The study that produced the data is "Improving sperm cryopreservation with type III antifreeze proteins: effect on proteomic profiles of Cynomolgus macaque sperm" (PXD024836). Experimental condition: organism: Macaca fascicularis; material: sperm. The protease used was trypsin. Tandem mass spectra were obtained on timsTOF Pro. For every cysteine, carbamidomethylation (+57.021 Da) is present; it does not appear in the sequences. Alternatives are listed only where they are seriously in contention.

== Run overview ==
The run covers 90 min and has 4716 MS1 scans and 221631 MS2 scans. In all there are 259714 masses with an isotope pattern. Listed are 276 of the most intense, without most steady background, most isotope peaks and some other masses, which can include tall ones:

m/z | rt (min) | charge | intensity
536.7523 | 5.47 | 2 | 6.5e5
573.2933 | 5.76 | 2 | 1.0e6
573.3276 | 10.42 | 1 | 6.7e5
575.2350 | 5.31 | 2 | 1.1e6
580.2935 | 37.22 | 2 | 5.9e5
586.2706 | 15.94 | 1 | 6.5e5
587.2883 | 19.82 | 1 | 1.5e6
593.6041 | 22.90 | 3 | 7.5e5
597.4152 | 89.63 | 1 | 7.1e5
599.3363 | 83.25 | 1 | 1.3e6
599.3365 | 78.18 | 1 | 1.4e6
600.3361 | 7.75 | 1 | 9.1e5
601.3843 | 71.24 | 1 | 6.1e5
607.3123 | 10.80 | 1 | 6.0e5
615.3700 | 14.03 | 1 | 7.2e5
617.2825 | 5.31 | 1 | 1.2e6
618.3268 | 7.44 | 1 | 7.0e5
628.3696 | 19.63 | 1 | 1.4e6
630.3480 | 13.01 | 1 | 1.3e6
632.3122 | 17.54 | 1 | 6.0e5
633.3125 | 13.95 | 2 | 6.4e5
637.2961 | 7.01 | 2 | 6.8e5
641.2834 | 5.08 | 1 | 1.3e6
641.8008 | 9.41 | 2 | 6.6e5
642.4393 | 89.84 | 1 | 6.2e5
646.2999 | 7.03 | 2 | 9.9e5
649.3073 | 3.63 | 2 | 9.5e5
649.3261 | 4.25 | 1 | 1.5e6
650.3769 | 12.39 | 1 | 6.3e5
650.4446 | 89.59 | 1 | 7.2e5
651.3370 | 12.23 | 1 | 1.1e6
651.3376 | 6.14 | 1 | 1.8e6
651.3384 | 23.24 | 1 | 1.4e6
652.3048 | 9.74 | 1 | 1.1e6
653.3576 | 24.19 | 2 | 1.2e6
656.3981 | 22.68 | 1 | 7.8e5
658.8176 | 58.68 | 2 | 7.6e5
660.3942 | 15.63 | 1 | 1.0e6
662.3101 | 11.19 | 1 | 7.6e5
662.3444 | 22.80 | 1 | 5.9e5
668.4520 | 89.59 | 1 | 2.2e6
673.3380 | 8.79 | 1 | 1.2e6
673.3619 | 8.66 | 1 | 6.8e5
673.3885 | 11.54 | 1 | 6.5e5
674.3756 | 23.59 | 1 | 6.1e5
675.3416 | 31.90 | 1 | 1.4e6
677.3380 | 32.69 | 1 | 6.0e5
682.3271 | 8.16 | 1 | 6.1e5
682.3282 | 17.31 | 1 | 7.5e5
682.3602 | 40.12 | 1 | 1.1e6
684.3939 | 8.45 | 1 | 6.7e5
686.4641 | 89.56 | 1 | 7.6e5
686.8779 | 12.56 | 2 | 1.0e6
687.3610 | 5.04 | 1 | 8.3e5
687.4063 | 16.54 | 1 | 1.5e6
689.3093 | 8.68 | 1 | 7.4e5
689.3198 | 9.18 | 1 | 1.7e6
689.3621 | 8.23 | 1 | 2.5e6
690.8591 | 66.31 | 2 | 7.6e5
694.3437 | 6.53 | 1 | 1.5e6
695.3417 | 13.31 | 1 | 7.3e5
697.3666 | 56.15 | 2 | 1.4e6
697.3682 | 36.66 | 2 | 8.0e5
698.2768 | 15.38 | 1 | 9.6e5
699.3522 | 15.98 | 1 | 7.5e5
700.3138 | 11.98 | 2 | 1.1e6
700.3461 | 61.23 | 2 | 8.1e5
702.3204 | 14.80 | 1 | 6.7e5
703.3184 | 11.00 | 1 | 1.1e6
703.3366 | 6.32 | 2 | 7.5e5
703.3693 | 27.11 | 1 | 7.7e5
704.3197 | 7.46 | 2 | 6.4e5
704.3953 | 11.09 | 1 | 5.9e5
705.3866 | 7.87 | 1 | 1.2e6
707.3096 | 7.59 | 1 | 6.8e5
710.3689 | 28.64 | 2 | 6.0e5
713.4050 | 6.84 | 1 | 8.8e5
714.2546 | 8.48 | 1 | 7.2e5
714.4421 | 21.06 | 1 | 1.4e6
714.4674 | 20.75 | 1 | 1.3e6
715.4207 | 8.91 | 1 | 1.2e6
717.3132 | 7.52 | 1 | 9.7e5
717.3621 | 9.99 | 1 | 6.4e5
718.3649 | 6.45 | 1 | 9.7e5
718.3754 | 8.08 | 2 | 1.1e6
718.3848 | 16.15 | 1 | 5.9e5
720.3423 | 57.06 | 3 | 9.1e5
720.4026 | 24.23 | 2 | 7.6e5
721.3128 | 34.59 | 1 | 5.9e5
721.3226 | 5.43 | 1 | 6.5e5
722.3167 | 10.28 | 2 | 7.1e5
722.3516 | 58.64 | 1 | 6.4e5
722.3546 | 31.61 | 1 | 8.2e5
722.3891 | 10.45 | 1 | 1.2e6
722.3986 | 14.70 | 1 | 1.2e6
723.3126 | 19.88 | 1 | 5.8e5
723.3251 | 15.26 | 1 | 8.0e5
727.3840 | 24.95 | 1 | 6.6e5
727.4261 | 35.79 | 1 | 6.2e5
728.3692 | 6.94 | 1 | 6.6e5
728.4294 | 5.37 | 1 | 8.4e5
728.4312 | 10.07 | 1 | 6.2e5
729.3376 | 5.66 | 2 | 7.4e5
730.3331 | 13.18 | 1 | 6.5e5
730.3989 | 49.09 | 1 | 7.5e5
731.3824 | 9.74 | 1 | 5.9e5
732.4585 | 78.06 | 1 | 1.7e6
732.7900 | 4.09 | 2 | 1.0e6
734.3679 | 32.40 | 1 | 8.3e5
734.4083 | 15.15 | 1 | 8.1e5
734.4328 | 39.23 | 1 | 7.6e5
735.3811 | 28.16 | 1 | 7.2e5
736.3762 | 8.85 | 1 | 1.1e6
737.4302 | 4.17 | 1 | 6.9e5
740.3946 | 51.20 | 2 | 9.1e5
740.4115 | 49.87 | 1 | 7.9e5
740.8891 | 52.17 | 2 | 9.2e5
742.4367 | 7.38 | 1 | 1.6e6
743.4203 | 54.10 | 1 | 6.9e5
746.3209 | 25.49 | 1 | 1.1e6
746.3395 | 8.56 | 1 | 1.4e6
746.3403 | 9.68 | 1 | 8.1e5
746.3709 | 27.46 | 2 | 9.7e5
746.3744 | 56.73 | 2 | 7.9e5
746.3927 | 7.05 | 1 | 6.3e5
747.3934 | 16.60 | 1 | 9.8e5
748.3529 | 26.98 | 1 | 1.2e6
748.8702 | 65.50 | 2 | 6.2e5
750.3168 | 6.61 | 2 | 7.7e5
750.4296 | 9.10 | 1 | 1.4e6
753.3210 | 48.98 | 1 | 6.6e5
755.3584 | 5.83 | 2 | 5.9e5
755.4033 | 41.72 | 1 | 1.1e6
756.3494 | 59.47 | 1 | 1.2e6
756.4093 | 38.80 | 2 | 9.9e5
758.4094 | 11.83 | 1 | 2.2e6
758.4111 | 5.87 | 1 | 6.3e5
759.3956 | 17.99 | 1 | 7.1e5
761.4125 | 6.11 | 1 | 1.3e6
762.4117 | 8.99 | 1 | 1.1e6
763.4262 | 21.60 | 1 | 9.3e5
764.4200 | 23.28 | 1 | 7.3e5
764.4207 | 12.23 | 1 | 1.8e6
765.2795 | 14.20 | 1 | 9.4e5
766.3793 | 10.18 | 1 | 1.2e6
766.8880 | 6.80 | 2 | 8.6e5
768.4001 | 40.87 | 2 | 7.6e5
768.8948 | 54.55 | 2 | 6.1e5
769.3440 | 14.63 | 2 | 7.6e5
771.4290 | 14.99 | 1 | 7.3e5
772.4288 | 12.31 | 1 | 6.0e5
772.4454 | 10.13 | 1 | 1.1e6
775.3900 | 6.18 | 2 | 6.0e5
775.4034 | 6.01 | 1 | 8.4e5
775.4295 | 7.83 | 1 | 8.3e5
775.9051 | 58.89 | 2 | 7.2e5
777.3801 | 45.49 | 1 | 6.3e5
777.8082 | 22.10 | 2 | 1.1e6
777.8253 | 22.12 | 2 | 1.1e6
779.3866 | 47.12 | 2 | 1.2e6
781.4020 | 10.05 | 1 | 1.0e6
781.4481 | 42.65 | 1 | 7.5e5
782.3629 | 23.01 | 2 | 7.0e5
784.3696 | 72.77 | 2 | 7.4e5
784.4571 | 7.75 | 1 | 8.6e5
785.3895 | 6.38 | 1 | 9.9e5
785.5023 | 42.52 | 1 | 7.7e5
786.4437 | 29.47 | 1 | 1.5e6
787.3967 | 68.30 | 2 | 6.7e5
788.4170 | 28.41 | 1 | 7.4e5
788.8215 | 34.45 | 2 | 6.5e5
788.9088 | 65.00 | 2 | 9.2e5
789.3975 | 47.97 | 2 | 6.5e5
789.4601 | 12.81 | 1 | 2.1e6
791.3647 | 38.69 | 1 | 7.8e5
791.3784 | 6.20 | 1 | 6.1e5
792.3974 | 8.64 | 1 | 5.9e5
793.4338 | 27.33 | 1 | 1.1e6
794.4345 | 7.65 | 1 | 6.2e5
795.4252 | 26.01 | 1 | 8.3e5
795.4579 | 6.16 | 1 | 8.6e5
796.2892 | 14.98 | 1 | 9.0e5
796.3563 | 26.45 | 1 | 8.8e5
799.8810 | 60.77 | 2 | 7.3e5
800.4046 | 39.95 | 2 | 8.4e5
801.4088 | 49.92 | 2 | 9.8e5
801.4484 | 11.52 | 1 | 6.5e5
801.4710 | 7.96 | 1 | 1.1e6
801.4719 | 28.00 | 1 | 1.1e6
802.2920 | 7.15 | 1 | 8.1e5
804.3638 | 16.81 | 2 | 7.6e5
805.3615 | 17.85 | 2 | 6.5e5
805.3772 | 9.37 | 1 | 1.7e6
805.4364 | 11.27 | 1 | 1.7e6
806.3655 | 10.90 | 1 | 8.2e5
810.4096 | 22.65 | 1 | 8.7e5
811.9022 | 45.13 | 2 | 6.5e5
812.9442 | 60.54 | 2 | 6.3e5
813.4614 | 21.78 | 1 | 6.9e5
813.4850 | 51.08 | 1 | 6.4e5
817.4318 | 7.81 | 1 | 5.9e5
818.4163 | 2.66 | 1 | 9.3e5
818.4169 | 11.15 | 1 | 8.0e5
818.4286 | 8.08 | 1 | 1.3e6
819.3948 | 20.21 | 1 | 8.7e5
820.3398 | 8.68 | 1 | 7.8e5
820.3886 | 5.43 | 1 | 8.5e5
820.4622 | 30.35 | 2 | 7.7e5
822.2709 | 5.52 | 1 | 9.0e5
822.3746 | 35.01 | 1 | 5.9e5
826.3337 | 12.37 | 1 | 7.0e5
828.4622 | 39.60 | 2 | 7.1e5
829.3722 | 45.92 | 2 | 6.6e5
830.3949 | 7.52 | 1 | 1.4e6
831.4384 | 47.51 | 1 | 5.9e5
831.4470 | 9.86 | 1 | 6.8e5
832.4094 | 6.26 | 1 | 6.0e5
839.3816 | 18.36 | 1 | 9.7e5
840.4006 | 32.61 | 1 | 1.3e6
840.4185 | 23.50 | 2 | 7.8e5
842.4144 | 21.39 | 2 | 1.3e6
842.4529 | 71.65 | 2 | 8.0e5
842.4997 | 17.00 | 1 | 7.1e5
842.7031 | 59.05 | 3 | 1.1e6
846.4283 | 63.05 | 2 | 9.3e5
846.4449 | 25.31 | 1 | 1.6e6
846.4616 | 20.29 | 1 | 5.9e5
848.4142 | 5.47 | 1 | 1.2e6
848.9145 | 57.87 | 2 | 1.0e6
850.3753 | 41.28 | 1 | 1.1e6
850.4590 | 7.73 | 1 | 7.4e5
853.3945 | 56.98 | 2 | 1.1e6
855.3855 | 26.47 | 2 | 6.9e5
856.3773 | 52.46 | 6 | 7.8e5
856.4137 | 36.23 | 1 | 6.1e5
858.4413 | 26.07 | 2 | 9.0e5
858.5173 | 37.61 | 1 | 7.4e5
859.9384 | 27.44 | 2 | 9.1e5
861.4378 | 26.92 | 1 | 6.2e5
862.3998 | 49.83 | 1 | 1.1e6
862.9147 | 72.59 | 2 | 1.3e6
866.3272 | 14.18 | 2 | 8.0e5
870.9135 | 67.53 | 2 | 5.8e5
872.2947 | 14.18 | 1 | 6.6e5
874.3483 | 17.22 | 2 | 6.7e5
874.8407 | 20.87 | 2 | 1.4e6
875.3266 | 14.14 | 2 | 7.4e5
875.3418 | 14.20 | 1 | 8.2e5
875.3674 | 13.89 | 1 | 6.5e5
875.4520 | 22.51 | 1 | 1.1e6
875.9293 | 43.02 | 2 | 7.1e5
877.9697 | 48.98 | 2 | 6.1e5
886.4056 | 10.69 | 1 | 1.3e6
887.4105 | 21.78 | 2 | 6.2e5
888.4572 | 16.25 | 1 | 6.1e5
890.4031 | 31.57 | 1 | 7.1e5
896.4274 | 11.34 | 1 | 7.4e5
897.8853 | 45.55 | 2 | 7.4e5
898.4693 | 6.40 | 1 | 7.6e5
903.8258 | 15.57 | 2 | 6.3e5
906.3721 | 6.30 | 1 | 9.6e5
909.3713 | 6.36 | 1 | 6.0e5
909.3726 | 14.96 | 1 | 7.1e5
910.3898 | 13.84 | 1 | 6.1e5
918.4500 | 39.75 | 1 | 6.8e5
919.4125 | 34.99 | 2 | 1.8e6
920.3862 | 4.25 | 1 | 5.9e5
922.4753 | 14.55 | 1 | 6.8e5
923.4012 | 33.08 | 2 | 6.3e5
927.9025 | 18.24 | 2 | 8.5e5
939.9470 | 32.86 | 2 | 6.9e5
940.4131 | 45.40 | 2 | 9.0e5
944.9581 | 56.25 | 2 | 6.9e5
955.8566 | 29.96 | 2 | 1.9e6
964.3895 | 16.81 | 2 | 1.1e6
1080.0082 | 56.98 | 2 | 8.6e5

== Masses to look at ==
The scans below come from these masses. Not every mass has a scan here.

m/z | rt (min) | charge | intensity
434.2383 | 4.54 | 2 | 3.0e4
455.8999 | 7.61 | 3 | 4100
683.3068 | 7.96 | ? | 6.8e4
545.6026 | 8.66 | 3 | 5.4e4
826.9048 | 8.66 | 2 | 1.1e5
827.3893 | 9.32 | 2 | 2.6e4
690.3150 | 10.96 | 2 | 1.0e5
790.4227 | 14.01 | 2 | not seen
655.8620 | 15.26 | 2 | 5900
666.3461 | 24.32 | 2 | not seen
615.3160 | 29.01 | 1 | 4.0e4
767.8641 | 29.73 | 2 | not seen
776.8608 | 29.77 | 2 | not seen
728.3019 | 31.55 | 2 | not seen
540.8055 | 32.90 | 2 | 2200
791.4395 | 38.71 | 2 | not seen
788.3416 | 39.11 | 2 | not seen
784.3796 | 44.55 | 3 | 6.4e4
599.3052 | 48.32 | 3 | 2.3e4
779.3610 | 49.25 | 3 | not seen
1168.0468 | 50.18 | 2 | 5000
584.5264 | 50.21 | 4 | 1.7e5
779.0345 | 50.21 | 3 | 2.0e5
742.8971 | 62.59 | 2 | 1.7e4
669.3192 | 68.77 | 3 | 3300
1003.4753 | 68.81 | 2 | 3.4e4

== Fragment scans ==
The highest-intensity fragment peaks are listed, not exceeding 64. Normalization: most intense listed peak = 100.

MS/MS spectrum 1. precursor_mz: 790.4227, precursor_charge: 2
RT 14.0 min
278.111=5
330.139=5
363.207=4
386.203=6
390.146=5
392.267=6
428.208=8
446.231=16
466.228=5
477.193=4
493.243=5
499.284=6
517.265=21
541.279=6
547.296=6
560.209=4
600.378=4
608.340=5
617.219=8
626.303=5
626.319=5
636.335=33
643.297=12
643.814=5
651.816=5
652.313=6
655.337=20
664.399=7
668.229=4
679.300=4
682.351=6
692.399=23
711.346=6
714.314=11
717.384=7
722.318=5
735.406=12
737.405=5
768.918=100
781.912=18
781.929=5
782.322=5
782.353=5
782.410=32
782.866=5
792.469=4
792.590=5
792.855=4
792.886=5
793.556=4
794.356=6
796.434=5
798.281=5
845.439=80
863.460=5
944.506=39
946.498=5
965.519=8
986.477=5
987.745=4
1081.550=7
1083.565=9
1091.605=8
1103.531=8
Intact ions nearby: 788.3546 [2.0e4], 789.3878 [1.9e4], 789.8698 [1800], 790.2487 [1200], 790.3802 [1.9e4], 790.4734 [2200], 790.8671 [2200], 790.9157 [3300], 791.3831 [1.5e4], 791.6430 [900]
Ion assignments: 386.203 b3+, 446.231 y4+, 499.284 b4+, 517.265 y5+, 541.279 y11++, 608.340 a5+, 636.335 b5+, 655.337 y13++, 717.384 y7+, 735.406 b6+, 781.912 prec-NH3++, 845.439 y9+, 863.460 b8+, 944.506 y10+, 946.498 b9-H2O+, 1081.550 y11+
Best match: VK(+43.01)DLHVGATVAPSSR
Est. probability: 0.75
Lower-ranked matches: (+43.01)-VKDLHVGATVAPSSR 0.10
The site of the modification is ambiguous.

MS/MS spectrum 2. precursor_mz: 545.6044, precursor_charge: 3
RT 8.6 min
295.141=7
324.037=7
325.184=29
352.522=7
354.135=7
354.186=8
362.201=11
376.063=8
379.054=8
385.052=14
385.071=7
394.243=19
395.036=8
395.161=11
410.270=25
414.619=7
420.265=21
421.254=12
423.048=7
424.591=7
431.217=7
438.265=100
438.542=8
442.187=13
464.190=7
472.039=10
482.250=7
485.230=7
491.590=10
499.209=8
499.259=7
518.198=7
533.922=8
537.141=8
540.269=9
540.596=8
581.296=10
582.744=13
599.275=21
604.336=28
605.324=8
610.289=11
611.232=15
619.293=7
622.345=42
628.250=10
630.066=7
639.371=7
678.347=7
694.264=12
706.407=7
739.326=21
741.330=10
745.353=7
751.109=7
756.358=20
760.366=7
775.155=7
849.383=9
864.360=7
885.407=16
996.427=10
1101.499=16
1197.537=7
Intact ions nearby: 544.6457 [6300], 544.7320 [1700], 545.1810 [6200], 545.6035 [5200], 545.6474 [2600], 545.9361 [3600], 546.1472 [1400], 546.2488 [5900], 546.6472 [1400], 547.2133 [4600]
Ion assignments: 325.184 b3+, 362.201 y3+, 438.265 b4+, 442.187 int PSQE, 499.259 y4+, 599.275 y10++, 604.336 b6-H2O+, 605.324 b6-NH3+, 610.289 y5-H2O+, 622.345 b6+, 739.326 y6-NH3+, 745.353 y13-NH3++, 756.358 y6+, 885.407 y7+, 996.427 y8-NH3+, 1197.537 y10+
Best match: QIT(-18.01)IPSQEQEHSQK
Est. probability: 0.85

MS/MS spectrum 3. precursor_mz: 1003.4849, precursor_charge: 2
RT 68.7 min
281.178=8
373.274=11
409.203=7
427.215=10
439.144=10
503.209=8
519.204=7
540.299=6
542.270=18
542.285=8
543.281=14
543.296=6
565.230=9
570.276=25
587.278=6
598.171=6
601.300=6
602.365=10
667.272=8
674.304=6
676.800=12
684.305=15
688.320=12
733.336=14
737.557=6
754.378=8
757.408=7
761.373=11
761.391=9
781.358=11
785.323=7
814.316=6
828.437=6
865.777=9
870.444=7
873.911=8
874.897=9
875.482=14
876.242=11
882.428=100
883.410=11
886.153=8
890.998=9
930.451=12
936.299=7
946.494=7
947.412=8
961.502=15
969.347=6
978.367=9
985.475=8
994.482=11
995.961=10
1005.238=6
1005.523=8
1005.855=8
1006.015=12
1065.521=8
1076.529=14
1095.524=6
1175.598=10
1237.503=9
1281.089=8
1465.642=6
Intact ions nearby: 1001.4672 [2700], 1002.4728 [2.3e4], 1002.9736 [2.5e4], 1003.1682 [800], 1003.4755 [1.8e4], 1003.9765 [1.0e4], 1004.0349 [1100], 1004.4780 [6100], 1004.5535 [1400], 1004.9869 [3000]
Ion assignments: 373.274 y3+, 570.276 b5+, 684.305 b6+, 688.320 int PTENFV, 761.391 y6+, 873.911 y15-NH3++, 882.428 y15++, 930.451 b8+, 961.502 y8+, 994.482 prec-H2O++, 1076.529 y9+, 1175.598 y10+
Best match: LEPTENFVDSICNNILK
Est. probability: 0.90

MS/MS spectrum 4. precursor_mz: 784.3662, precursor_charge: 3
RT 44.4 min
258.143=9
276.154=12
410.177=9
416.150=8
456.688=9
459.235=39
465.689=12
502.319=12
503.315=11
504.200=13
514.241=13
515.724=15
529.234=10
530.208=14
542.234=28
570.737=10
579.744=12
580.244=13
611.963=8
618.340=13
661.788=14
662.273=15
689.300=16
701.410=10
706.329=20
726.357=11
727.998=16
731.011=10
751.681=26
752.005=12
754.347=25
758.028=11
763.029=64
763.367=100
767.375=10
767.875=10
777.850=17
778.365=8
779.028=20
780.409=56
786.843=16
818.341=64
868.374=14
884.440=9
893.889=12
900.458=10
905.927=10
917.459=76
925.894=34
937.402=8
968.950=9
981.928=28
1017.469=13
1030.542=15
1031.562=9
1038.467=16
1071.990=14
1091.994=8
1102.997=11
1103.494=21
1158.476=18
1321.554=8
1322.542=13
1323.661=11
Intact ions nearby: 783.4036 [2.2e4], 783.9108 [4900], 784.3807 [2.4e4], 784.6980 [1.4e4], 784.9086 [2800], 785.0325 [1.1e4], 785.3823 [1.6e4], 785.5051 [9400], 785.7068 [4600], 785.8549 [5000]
Ion assignments: 258.143 y2-H2O+, 276.154 y2+, 416.150 int HYD, 459.235 y7++, 502.319 y4+, 504.200 int PNEY, 514.241 a5+, 529.234 int IHYD, 542.234 b5+, 570.737 b10-H2O++, 579.744 b10++, 580.244 b10++ isotope, 689.300 b6+, 754.347 b7-CH4SO+, 763.029 prec-CH4SO+++, 763.367 y6-NH3+, 767.375 y12++, 767.875 y12++ isotope, 778.365 prec-H2O+++, 780.409 y6+, 818.341 b7+, 917.459 y7+, 981.928 b16++, 1017.469 y16++, 1030.542 y8+, 1038.467 b17++, 1102.997 b18++, 1103.494 b18++ isotope, 1158.476 b10+, 1321.554 b11+
Best match: VAM(+15.99)SHFEPNEYIHYDLLEK
Est. probability: 0.99

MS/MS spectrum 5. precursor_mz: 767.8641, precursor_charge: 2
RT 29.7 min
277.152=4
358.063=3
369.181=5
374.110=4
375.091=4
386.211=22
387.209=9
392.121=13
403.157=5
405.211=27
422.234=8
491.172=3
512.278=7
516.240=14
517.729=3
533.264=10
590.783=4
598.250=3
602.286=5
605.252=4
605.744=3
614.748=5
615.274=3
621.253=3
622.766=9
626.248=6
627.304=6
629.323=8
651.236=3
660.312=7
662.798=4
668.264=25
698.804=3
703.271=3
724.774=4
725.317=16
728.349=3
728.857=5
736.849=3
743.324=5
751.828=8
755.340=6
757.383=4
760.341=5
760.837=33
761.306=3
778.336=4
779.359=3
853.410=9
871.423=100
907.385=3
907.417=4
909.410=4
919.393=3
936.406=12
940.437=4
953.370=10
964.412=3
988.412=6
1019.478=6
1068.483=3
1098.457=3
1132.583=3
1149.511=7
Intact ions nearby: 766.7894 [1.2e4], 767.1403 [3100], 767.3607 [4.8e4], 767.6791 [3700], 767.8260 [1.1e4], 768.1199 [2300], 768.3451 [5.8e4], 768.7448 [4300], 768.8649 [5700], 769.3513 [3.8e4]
Ion assignments: 369.181 y3-NH3+, 386.211 y3+, 403.157 b3+, 516.240 b4+, 598.250 y5-NH3+, 615.274 y5+, 629.323 b5+, 757.383 b6+, 761.306 y6-NH3+, 778.336 y6+, 1019.478 y8+, 1149.511 b9+
Best match: QE(-18.01)YLLQYNDPNR
Est. probability: 0.85

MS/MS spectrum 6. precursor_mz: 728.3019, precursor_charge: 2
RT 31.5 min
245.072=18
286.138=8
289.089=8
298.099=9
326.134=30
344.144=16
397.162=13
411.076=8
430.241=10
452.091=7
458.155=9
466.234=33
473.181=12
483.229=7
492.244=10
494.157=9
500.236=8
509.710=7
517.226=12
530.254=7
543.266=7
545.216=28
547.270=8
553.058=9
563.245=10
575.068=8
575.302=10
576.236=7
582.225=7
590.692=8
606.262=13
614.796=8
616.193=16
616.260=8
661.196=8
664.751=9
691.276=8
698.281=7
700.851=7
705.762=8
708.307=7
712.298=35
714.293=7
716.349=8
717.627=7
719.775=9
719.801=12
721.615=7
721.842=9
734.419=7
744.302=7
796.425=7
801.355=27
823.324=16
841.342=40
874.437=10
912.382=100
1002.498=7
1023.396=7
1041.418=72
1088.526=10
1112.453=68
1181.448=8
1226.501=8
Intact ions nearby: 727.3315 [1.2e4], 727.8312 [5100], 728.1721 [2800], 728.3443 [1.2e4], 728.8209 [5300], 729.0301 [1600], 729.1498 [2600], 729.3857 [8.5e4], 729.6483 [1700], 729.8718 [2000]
Ion assignments: 245.072 b2+, 286.138 int DVA, 326.134 b3-H2O+, 344.144 b3+, 397.162 b4-H2O+, 466.234 y4+, 563.245 y5-H2O+, 606.262 y11++, 712.298 y6+, 719.775 prec-NH3++, 744.302 b7+, 823.324 y7-H2O+, 841.342 y7+, 912.382 y8+, 1023.396 y9-H2O+, 1041.418 y9+, 1112.453 y10+
Best match: EDVAEAEMDGFSR
Est. probability: 0.99

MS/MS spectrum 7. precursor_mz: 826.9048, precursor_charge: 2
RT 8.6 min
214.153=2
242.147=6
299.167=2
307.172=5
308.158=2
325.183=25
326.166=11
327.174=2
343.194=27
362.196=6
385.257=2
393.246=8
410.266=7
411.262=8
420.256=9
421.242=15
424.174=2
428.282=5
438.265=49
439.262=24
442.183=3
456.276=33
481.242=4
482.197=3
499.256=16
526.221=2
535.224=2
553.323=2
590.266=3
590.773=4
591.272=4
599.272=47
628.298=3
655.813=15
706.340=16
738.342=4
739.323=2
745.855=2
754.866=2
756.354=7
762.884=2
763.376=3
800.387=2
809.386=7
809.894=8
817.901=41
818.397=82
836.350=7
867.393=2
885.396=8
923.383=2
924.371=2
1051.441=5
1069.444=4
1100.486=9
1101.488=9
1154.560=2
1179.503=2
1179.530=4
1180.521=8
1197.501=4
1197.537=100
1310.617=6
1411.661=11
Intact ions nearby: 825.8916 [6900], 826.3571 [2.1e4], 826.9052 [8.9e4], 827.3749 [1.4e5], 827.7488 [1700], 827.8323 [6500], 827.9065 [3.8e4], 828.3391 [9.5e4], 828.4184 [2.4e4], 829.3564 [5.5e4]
Relative to scan 2, this peptide measures about 18.00 Da heavier. Recurring here: scan 2's y3+, y4+, y6+, y7+, y10+ and y10++. Moved by the same mass: that scan's b3+ to 343.194, b4+ to 456.276.
Ion assignments: 214.153 a2+, 242.147 b2+, 325.183 b3-H2O+, 326.166 b3-NH3+, 343.194 b3+, 362.196 y3+, 428.282 a4+, 438.265 b4-H2O+, 456.276 b4+, 481.242 y4-H2O+, 482.197 int QEHS, 499.256 y4+, 553.323 b5+, 590.266 y10-H2O++, 590.773 y10-H2O++ isotope, 591.272 y10-H2O++ 2nd isotope, 599.272 y10++, 628.298 y5+, 655.813 y11++, 706.340 y12++, 738.342 y6-H2O+, 739.323 y6-NH3+, 756.354 y6+, 762.884 y13++, 817.901 prec-H2O++, 818.397 prec-NH3++, 867.393 y7-H2O+, 885.396 y7+, 1100.486 y9+, 1101.488 y9+ isotope, 1154.560 b10+, 1179.530 y10-H2O+, 1197.537 y10+, 1310.617 y11+, 1411.661 y12+
Best match: QITIPSQEQEHSQK
Est. probability: 0.99

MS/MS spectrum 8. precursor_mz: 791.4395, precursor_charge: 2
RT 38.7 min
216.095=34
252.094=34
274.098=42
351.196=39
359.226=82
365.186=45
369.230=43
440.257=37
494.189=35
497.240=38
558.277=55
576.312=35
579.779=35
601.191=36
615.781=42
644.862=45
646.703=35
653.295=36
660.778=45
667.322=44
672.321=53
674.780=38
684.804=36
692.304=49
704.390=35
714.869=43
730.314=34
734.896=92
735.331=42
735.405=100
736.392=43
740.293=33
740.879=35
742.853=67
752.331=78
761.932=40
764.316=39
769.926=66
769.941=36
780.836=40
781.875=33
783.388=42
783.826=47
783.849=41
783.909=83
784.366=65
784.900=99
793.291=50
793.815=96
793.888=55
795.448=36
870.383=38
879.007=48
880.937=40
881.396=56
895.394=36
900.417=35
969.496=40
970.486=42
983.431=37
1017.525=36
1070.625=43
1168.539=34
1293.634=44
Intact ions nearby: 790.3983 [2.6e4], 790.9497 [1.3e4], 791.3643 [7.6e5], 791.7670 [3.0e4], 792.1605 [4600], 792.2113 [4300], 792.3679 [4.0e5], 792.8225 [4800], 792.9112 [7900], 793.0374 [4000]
Ion assignments: 704.390 b12++, 734.896 y12++, 795.448 b7+, 1070.625 y9+
Best match: IHNFGLIQEK(+43.01)LAR
Est. probability: 0.35

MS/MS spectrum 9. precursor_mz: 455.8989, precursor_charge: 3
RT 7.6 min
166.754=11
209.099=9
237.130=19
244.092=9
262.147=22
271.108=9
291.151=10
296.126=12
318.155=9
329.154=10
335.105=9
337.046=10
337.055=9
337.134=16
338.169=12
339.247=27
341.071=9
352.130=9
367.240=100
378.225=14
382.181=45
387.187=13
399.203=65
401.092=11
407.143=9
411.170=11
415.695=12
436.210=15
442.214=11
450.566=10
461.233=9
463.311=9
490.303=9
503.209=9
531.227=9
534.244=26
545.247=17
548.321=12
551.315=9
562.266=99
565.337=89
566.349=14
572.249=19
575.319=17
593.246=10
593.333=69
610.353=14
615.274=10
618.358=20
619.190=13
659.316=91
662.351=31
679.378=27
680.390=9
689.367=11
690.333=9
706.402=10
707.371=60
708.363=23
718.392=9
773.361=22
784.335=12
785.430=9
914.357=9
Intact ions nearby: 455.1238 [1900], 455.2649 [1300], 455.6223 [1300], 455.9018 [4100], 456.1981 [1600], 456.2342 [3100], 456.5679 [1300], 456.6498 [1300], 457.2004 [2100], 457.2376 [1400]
Ion assignments: 237.130 b2-NH3+, 244.092 int EN, 262.147 y2+, 339.247 a3+, 367.240 b3+, 382.181 y3-NH3+, 387.187 y6++, 399.203 y3+, 562.266 y4+, 565.337 a5+, 575.319 b5-H2O+, 593.333 b5+, 659.316 y5+, 679.378 a6+, 689.367 b6-H2O+, 707.371 b6+, 773.361 y6+
Best match: RPLPENPYHSR
Est. probability: 0.99

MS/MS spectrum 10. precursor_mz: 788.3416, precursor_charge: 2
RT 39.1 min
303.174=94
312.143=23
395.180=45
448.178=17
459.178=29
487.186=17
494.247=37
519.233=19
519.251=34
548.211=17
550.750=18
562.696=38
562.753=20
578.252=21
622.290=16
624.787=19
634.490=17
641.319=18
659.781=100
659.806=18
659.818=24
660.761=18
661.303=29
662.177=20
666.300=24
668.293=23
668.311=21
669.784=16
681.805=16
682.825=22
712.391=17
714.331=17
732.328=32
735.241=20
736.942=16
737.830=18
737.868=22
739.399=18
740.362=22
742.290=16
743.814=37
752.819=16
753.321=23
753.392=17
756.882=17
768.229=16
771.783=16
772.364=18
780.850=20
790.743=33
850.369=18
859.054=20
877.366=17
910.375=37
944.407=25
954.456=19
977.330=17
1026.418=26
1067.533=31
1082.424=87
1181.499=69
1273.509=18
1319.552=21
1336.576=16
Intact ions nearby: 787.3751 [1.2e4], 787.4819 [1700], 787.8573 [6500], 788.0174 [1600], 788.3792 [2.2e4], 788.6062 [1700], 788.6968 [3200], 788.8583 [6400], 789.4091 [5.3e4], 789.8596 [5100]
Ion assignments: 303.174 y2+, 395.180 b3+, 494.247 b4+, 519.251 y4+, 659.781 y11++, 666.300 b6+, 743.814 y12-H2O++, 752.819 y12++, 753.321 y12++ isotope, 910.375 y7+, 1082.424 y9+, 1181.499 y10+, 1273.509 b11+
Best match: AWHVGDFEDTDQR
Est. probability: 0.99

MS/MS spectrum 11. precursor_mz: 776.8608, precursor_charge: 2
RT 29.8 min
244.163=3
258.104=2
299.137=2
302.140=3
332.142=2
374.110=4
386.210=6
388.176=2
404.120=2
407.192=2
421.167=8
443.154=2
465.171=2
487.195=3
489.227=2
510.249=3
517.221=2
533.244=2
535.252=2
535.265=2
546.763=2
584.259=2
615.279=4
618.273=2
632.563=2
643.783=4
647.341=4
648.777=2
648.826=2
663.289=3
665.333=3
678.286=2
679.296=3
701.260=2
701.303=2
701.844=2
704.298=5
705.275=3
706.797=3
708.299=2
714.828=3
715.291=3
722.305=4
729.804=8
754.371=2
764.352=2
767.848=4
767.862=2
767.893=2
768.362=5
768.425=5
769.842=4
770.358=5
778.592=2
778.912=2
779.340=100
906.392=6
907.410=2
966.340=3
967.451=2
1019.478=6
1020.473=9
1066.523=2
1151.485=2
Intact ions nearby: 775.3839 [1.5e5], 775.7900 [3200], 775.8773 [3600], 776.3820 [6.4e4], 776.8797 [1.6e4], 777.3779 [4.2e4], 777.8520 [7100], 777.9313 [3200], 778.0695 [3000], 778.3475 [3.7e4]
Compared with scan 5, this peptide measures about 17.99 Da heavier. Shared peaks include scan 5's y3+, y5+ and y8+.
Ion assignments: 258.104 b2+, 386.210 y3+, 421.167 b3+, 510.249 y8++, 517.221 b4-NH3+, 615.279 y5+, 647.341 b5+, 767.862 prec-H2O++, 768.362 prec-NH3++, 906.392 y7+, 1019.478 y8+
Best match: QEYLLQYNDPNR
Est. probability: 0.98

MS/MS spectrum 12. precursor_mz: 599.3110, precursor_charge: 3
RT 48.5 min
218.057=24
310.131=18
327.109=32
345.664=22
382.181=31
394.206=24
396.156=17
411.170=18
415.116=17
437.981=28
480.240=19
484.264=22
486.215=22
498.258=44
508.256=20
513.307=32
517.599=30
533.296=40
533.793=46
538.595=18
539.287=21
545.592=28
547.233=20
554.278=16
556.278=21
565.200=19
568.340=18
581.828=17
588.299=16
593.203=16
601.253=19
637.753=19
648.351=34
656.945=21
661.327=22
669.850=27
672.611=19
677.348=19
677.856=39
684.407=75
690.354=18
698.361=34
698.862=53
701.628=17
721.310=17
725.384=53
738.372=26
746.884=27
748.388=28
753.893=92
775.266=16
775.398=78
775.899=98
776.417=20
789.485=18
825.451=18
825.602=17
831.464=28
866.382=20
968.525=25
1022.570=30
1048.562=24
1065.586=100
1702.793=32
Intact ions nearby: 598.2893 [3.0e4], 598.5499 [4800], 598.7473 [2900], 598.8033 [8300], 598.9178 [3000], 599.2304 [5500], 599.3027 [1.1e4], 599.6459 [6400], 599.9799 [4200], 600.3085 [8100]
Ion assignments: 382.181 int PHF, 498.258 y13+++, 513.307 y5+, 533.296 y9++, 533.793 y9++ isotope, 669.850 y11++, 684.407 y6+, 698.361 y12++, 698.862 y12++ isotope, 738.372 y13-NH3++, 746.884 y13++, 775.398 y14++, 775.899 y14++ isotope, 831.464 y7+, 968.525 y8+, 1048.562 y9-NH3+, 1065.586 y9+
Best match: FVGPGCLPHFK(+43.01)AGLPR
Est. probability: 0.90

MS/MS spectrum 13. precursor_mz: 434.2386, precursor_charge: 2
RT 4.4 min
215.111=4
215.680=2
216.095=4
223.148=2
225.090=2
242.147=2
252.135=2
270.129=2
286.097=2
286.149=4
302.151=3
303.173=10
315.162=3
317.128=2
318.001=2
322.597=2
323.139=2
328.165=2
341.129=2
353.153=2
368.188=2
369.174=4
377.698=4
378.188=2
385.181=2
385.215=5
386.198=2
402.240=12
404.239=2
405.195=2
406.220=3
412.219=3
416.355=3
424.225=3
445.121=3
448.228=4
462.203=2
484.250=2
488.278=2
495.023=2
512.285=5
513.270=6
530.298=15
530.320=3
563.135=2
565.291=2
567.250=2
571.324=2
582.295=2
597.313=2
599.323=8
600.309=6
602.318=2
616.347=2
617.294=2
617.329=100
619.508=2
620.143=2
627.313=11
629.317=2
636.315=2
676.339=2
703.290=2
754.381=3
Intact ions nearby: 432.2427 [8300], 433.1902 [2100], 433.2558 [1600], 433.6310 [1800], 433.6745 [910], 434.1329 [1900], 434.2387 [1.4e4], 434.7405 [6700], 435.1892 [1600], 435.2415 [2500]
Ion assignments: 215.111 y2-NH3+, 216.095 int SQ, 286.149 y3-NH3+, 303.173 y3+, 315.162 int SQV, 353.153 int HSQ, 377.698 y7++, 385.215 y4-NH3+, 386.198 int SQVA, 402.240 y4+, 448.228 b4-H2O+, 513.270 y5-NH3+, 530.298 y5+, 599.323 y6-H2O+, 617.329 y6+, 754.381 y7+
Best match: LHSQVAGR
Est. probability: 0.99

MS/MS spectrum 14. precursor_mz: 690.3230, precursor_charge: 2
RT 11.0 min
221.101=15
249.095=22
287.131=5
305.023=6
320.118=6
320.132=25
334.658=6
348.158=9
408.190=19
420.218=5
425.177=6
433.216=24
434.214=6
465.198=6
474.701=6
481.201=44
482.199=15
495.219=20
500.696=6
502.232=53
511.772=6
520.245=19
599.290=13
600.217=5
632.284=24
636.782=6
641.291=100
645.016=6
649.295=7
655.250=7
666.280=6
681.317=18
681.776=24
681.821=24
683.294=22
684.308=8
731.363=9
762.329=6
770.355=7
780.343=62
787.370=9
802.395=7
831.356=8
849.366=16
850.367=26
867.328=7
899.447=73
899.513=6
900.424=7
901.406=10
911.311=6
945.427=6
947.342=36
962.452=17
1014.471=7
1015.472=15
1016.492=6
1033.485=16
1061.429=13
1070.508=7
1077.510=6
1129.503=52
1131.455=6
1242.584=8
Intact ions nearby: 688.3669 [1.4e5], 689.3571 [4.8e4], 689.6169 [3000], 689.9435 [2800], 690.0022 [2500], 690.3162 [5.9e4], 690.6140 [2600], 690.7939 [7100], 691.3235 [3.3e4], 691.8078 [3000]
Ion assignments: 287.131 y2-NH3+, 348.158 b3-H2O+, 481.201 b4+, 482.199 b9++, 649.295 b6+, 681.317 prec-H2O++, 681.821 prec-NH3++, 731.363 y6+, 802.395 y7+, 899.447 y8+, 1014.471 y9+, 1129.503 y10+, 1242.584 y11+
Best match: HLDDPAGQEIER
Est. probability: 0.99

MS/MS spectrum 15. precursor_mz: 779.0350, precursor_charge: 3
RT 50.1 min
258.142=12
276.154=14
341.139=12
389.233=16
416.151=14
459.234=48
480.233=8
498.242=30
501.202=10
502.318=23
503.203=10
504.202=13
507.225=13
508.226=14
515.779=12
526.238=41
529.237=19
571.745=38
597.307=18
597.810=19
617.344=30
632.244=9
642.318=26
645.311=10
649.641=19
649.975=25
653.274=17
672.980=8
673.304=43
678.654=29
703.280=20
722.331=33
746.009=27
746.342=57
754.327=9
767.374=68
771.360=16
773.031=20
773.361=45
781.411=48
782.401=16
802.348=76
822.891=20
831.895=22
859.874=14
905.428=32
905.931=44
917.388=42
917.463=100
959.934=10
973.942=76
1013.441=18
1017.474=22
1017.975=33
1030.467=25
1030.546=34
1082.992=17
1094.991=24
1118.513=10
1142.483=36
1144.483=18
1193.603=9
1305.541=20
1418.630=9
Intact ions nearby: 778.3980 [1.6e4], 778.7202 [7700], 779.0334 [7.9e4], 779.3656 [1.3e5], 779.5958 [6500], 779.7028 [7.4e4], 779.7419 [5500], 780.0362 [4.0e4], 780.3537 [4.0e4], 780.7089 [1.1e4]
Compared with scan 4, the neutral mass is about 15.99 Da lighter. The peaks in common include scan 4's y2+, y4+, y7+, y7++, y8+, y12++ and y16++. Moved by the same mass, divided by the ion's charge: that scan's b5+ to 526.238, b6+ to 673.304, b7+ to 802.348, b10+ to 1142.483, b10++ to 571.745.
Ion assignments: 258.142 y2-H2O+, 276.154 y2+, 341.139 int EPN, 389.233 y3+, 416.151 int HYD, 459.234 y7++, 498.242 a5+, 501.202 int SHFE, 502.318 y4+, 503.203 int MSHF, 504.202 int PNEY, 507.225 b9++, 508.226 b5-H2O+, 515.779 y8++, 526.238 b5+, 529.237 int IHYD, 571.745 b10++, 597.307 y9++, 597.810 y9++ isotope, 617.344 y5+, 645.311 a6+, 653.274 b11++, 673.304 b6+, 678.654 y16+++, 722.331 y17+++, 746.009 y18+++, 746.342 y18+++ isotope, 767.374 y12++, 773.031 prec-H2O+++, 773.361 prec-NH3+++, 802.348 b7+, 822.891 y13-H2O++, 831.895 y13++, 859.874 b14++, 905.428 y14++, 905.931 y14++ isotope, 917.388 b15++, 917.463 y7+, 1013.441 b9+, 1017.474 y16++, 1017.975 y16++ isotope, 1030.467 b17++, 1030.546 y8+, 1082.992 y17++, 1094.991 b18++, 1118.513 y18++, 1142.483 b10+, 1193.603 y9+, 1305.541 b11+, 1418.630 b12+
Best match: VAMSHFEPNEYIHYDLLEK
Est. probability: 0.99

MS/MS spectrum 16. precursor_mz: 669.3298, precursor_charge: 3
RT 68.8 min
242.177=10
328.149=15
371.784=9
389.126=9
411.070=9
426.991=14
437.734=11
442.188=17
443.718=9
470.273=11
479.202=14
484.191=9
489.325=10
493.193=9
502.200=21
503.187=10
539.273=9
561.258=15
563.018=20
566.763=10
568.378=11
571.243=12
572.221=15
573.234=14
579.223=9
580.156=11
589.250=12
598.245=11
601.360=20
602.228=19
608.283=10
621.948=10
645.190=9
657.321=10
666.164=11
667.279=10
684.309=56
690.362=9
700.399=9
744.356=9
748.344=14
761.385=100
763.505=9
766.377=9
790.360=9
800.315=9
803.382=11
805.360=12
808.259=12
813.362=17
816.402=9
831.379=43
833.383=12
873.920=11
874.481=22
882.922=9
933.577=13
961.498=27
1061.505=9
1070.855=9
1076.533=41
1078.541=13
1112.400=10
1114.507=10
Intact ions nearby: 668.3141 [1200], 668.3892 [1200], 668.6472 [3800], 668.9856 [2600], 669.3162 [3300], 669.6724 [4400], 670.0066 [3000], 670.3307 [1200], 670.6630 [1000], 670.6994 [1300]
The same neutral mass as scan 3, in a different charge state and at about the same time. Recurring here: scan 3's b6+, y6+, y8+ and y9+.
Ion assignments: 328.149 int EPT, 437.734 y7++, 442.188 int PTEN, 502.200 int ICNN, 601.360 y5+, 667.279 b6-NH3+, 684.309 b6+, 744.356 y6-NH3+, 761.385 y6+, 803.382 a7+, 813.362 b7-H2O+, 831.379 b7+, 873.920 y15-NH3++, 874.481 y7+, 961.498 y8+, 1076.533 y9+, 1114.507 b10-H2O+
Best match: LEPTENFVDSICNNILK
Est. probability: 0.90

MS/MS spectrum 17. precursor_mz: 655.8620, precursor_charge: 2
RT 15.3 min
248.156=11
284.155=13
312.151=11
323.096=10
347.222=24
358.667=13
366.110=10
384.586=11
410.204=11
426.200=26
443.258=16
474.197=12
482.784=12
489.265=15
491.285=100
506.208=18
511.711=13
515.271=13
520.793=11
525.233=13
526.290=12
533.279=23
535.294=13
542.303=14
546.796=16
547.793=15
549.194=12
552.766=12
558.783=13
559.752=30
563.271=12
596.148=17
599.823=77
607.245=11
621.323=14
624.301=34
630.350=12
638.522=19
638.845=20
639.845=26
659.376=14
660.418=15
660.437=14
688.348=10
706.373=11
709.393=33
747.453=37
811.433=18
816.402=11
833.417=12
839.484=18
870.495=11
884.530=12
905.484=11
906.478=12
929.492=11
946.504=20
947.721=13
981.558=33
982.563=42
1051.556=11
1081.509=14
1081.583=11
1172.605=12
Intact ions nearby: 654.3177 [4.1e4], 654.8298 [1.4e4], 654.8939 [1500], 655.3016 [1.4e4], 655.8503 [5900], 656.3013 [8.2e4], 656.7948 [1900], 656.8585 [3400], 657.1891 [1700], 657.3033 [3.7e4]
Ion assignments: 312.151 b3-H2O+, 347.222 y3+, 482.784 y9-NH3++, 491.285 y9++, 533.279 b10++, 546.796 y10-H2O++, 660.437 y6+, 747.453 y7+, 884.530 y8+, 946.504 b9-H2O+, 981.558 y9+
Best match: LSEPHSTLVTVK
Est. probability: 0.99

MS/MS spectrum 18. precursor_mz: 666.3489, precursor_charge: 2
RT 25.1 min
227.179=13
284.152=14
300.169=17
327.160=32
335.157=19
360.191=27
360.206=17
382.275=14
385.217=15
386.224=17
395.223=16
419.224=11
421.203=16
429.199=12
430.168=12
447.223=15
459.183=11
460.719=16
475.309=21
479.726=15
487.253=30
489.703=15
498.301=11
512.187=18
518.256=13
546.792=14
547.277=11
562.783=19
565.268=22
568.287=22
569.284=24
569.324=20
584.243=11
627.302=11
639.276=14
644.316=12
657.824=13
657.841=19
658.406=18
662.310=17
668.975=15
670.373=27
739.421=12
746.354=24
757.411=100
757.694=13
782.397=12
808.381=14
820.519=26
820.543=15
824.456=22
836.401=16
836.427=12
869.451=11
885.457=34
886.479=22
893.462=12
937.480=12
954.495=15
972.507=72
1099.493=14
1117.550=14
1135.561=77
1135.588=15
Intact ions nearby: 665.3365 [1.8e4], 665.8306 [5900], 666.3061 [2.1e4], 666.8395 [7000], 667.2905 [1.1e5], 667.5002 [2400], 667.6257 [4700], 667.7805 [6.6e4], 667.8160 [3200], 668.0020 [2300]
Ion assignments: 360.191 b3+, 385.217 y3+, 419.224 a4+, 447.223 b4+, 498.301 y4+, 568.287 y10++, 657.841 prec-NH3++, 662.310 b6+, 757.411 y7+, 954.495 y9-H2O+, 972.507 y9+, 1117.550 y10-H2O+, 1135.561 y10+
Best match: PVYSQSTALTHK
Est. probability: 0.99

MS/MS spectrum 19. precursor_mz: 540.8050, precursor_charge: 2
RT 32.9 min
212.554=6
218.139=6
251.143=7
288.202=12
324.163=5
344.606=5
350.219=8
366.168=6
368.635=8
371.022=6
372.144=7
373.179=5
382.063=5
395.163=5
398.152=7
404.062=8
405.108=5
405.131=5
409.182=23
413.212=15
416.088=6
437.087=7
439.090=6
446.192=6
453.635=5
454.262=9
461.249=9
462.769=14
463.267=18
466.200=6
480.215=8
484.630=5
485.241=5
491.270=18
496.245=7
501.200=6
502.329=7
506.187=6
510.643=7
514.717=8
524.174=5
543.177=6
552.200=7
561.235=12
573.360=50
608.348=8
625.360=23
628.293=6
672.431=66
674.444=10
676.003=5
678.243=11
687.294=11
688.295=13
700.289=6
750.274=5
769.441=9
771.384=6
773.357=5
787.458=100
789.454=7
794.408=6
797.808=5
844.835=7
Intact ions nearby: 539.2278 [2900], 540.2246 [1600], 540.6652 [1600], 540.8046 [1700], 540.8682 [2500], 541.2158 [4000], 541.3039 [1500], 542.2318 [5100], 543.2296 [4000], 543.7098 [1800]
Ion assignments: 288.202 y2+, 409.182 b4+, 462.769 y8++, 491.270 y9++, 502.329 y4+, 573.360 y5+, 672.431 y6+, 769.441 y7-H2O+, 787.458 y7+
Best match: VGHDVATLLR
Est. probability: 0.99

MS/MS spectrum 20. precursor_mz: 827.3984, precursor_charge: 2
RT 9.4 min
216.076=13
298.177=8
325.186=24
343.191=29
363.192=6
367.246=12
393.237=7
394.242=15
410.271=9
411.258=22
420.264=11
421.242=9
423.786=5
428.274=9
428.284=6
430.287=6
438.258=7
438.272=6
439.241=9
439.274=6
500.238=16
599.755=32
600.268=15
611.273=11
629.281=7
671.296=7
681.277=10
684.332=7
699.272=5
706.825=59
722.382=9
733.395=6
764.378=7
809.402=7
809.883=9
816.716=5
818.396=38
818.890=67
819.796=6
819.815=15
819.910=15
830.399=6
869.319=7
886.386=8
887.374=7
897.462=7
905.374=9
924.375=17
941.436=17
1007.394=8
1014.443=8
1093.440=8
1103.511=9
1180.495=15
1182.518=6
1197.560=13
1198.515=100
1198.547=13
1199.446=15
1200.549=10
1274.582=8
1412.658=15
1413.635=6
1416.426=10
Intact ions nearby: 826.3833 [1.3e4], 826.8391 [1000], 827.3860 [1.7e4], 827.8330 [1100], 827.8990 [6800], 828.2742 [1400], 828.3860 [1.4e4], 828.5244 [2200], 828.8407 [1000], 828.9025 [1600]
Compared with scan 7, the neutral mass is about 0.99 Da heavier. Shared peaks include that scan's b3+. Moved by the same mass: that scan's y3+ to 363.192, y4+ to 500.238, y5+ to 629.281, y7+ to 886.386, y10+ to 1198.547.
Ion assignments: 325.186 b3-H2O+, 343.191 b3+, 363.192 y3+, 438.272 b4-H2O+, 500.238 y4+, 599.755 y10++, 611.273 y5-H2O+, 629.281 y5+, 706.825 y12++, 818.396 prec-H2O++, 818.890 prec-NH3++, 886.386 y7+, 897.462 b8+, 1014.443 y8+, 1180.495 y10-H2O+, 1198.547 y10+, 1274.582 b11-NH3+, 1412.658 y12+
Best match: QITIPSQEQEHSQ(+0.98)K
Est. probability: 0.95

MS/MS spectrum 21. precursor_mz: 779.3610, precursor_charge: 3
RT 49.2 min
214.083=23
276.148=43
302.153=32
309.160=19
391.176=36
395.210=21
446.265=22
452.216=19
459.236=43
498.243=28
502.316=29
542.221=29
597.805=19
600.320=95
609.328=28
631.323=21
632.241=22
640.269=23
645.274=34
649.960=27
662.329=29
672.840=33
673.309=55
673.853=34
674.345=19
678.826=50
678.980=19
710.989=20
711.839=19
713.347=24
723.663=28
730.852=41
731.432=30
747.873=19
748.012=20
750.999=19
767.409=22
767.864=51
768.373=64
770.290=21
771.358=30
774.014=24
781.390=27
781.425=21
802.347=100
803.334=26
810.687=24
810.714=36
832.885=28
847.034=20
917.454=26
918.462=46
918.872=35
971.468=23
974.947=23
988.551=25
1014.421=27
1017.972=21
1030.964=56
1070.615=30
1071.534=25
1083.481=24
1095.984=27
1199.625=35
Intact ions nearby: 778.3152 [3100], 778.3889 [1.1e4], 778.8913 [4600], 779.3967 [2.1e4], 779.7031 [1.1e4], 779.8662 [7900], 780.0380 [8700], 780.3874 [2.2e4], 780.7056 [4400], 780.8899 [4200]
Relative to scan 15, this peptide measures about 0.98 Da heavier. The peaks in common include that scan's b6+, b7+, y2+, y4+, y7+ and y7++. Moved by the same mass, divided by the ion's charge: that scan's b9+ to 1014.421, b17++ to 1030.964, y12++ to 767.864, y16++ to 1017.972, y16+++ to 678.980.
Ion assignments: 276.148 y2+, 302.153 b3+, 459.236 y7++, 502.316 y4+, 600.320 y5-NH3+, 673.309 b6+, 678.980 y16+++, 767.864 y12++, 768.373 y12++ isotope, 802.347 b7+, 917.454 y7+, 1014.421 b9+, 1017.972 y16++, 1030.964 b17++, 1083.481 y17++
Best match: VAMSHFEPN(+0.98)EYIHYDLLEK
Est. probability: 0.55

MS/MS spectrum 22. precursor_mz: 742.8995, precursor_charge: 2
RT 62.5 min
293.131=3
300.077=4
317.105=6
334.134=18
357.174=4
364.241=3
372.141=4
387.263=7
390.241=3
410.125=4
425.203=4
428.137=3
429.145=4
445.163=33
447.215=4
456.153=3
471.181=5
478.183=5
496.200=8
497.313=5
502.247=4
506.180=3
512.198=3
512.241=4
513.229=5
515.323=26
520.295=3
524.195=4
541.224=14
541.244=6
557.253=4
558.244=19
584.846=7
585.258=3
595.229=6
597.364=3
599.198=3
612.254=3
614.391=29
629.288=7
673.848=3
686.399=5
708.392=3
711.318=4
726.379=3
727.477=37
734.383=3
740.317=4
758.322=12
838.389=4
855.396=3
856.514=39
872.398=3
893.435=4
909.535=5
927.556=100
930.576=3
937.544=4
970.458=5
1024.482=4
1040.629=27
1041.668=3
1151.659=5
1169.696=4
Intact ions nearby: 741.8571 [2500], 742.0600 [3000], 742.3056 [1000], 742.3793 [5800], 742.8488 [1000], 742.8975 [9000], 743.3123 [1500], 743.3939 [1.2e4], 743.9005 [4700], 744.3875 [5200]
Ion assignments: 300.077 b3-NH3+, 317.105 b3+, 357.174 int DQI, 364.241 y6++, 387.263 y3+, 428.137 b4-NH3+, 445.163 b4+, 497.313 y4-H2O+, 515.323 y4+, 541.224 b5-NH3+, 558.244 b5+, 584.846 y10++, 597.364 y5-NH3+, 612.254 b6-NH3+, 614.391 y5+, 629.288 b6+, 727.477 y6+, 734.383 prec-NH3++, 740.317 b7-H2O+, 758.322 b7+, 856.514 y7+, 909.535 y8-H2O+, 927.556 y8+, 970.458 b9+, 1040.629 y9+, 1151.659 y10-NH3+
Best match: SNDQIAEIVQLVR
Est. probability: 0.99

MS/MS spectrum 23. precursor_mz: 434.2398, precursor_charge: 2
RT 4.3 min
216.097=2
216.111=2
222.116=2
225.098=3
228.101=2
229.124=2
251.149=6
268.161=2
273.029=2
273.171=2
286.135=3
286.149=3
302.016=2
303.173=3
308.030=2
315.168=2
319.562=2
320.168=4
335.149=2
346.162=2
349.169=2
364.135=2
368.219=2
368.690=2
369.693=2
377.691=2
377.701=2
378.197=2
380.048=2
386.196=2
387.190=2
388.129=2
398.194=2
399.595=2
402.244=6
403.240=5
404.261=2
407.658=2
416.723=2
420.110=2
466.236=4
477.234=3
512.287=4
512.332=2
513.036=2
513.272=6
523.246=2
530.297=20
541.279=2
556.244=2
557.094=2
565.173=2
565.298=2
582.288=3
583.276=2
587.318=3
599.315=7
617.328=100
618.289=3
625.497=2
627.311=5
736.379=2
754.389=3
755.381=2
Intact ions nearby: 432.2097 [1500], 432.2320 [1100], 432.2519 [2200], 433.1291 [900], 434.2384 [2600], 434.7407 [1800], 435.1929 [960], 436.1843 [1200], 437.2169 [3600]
The same precursor as scan 13 and at about the same time. Recurring here: that scan's y3+, y4+, y5+, y6+, y7+ and y7++.
Ion assignments: 216.097 int SQ, 225.098 int HS, 251.149 b2+, 286.149 y3-NH3+, 303.173 y3+, 320.168 b3-H2O+, 368.690 y7-H2O++, 377.701 y7++, 402.244 y4+, 466.236 b4+, 513.272 y5-NH3+, 530.297 y5+, 565.298 b5+, 599.315 y6-H2O+, 617.328 y6+, 736.379 y7-H2O+, 754.389 y7+
Best match: LHSQVAGR
Est. probability: 0.99

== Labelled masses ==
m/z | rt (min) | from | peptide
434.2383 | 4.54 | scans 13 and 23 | LHSQVAGR
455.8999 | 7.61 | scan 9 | RPLPENPYHSR
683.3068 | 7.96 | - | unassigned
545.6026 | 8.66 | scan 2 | QIT(-18.01)IPSQEQEHSQK
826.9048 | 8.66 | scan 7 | QITIPSQEQEHSQK
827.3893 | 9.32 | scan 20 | QITIPSQEQEHSQ(+0.98)K
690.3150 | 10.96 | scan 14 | HLDDPAGQEIER
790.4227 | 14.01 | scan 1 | VK(+43.01)DLHVGATVAPSSR (site uncertain)
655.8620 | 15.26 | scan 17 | LSEPHSTLVTVK
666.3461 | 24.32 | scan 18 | PVYSQSTALTHK
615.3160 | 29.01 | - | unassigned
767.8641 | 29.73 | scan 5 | QE(-18.01)YLLQYNDPNR
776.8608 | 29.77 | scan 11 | QEYLLQYNDPNR
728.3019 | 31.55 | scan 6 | EDVAEAEMDGFSR
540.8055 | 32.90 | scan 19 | VGHDVATLLR
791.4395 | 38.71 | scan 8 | IHNFGLIQEK(+43.01)LAR (only a guess)
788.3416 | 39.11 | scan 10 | AWHVGDFEDTDQR
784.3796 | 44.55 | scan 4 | VAM(+15.99)SHFEPNEYIHYDLLEK
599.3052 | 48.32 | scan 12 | FVGPGCLPHFK(+43.01)AGLPR
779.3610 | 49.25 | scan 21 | VAMSHFEPN(+0.98)EYIHYDLLEK (uncertain)
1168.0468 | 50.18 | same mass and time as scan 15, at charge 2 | VAMSHFEPNEYIHYDLLEK
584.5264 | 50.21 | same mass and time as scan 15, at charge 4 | VAMSHFEPNEYIHYDLLEK
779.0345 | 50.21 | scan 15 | VAMSHFEPNEYIHYDLLEK
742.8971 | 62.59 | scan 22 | SNDQIAEIVQLVR
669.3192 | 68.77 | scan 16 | LEPTENFVDSICNNILK
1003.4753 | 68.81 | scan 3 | LEPTENFVDSICNNILK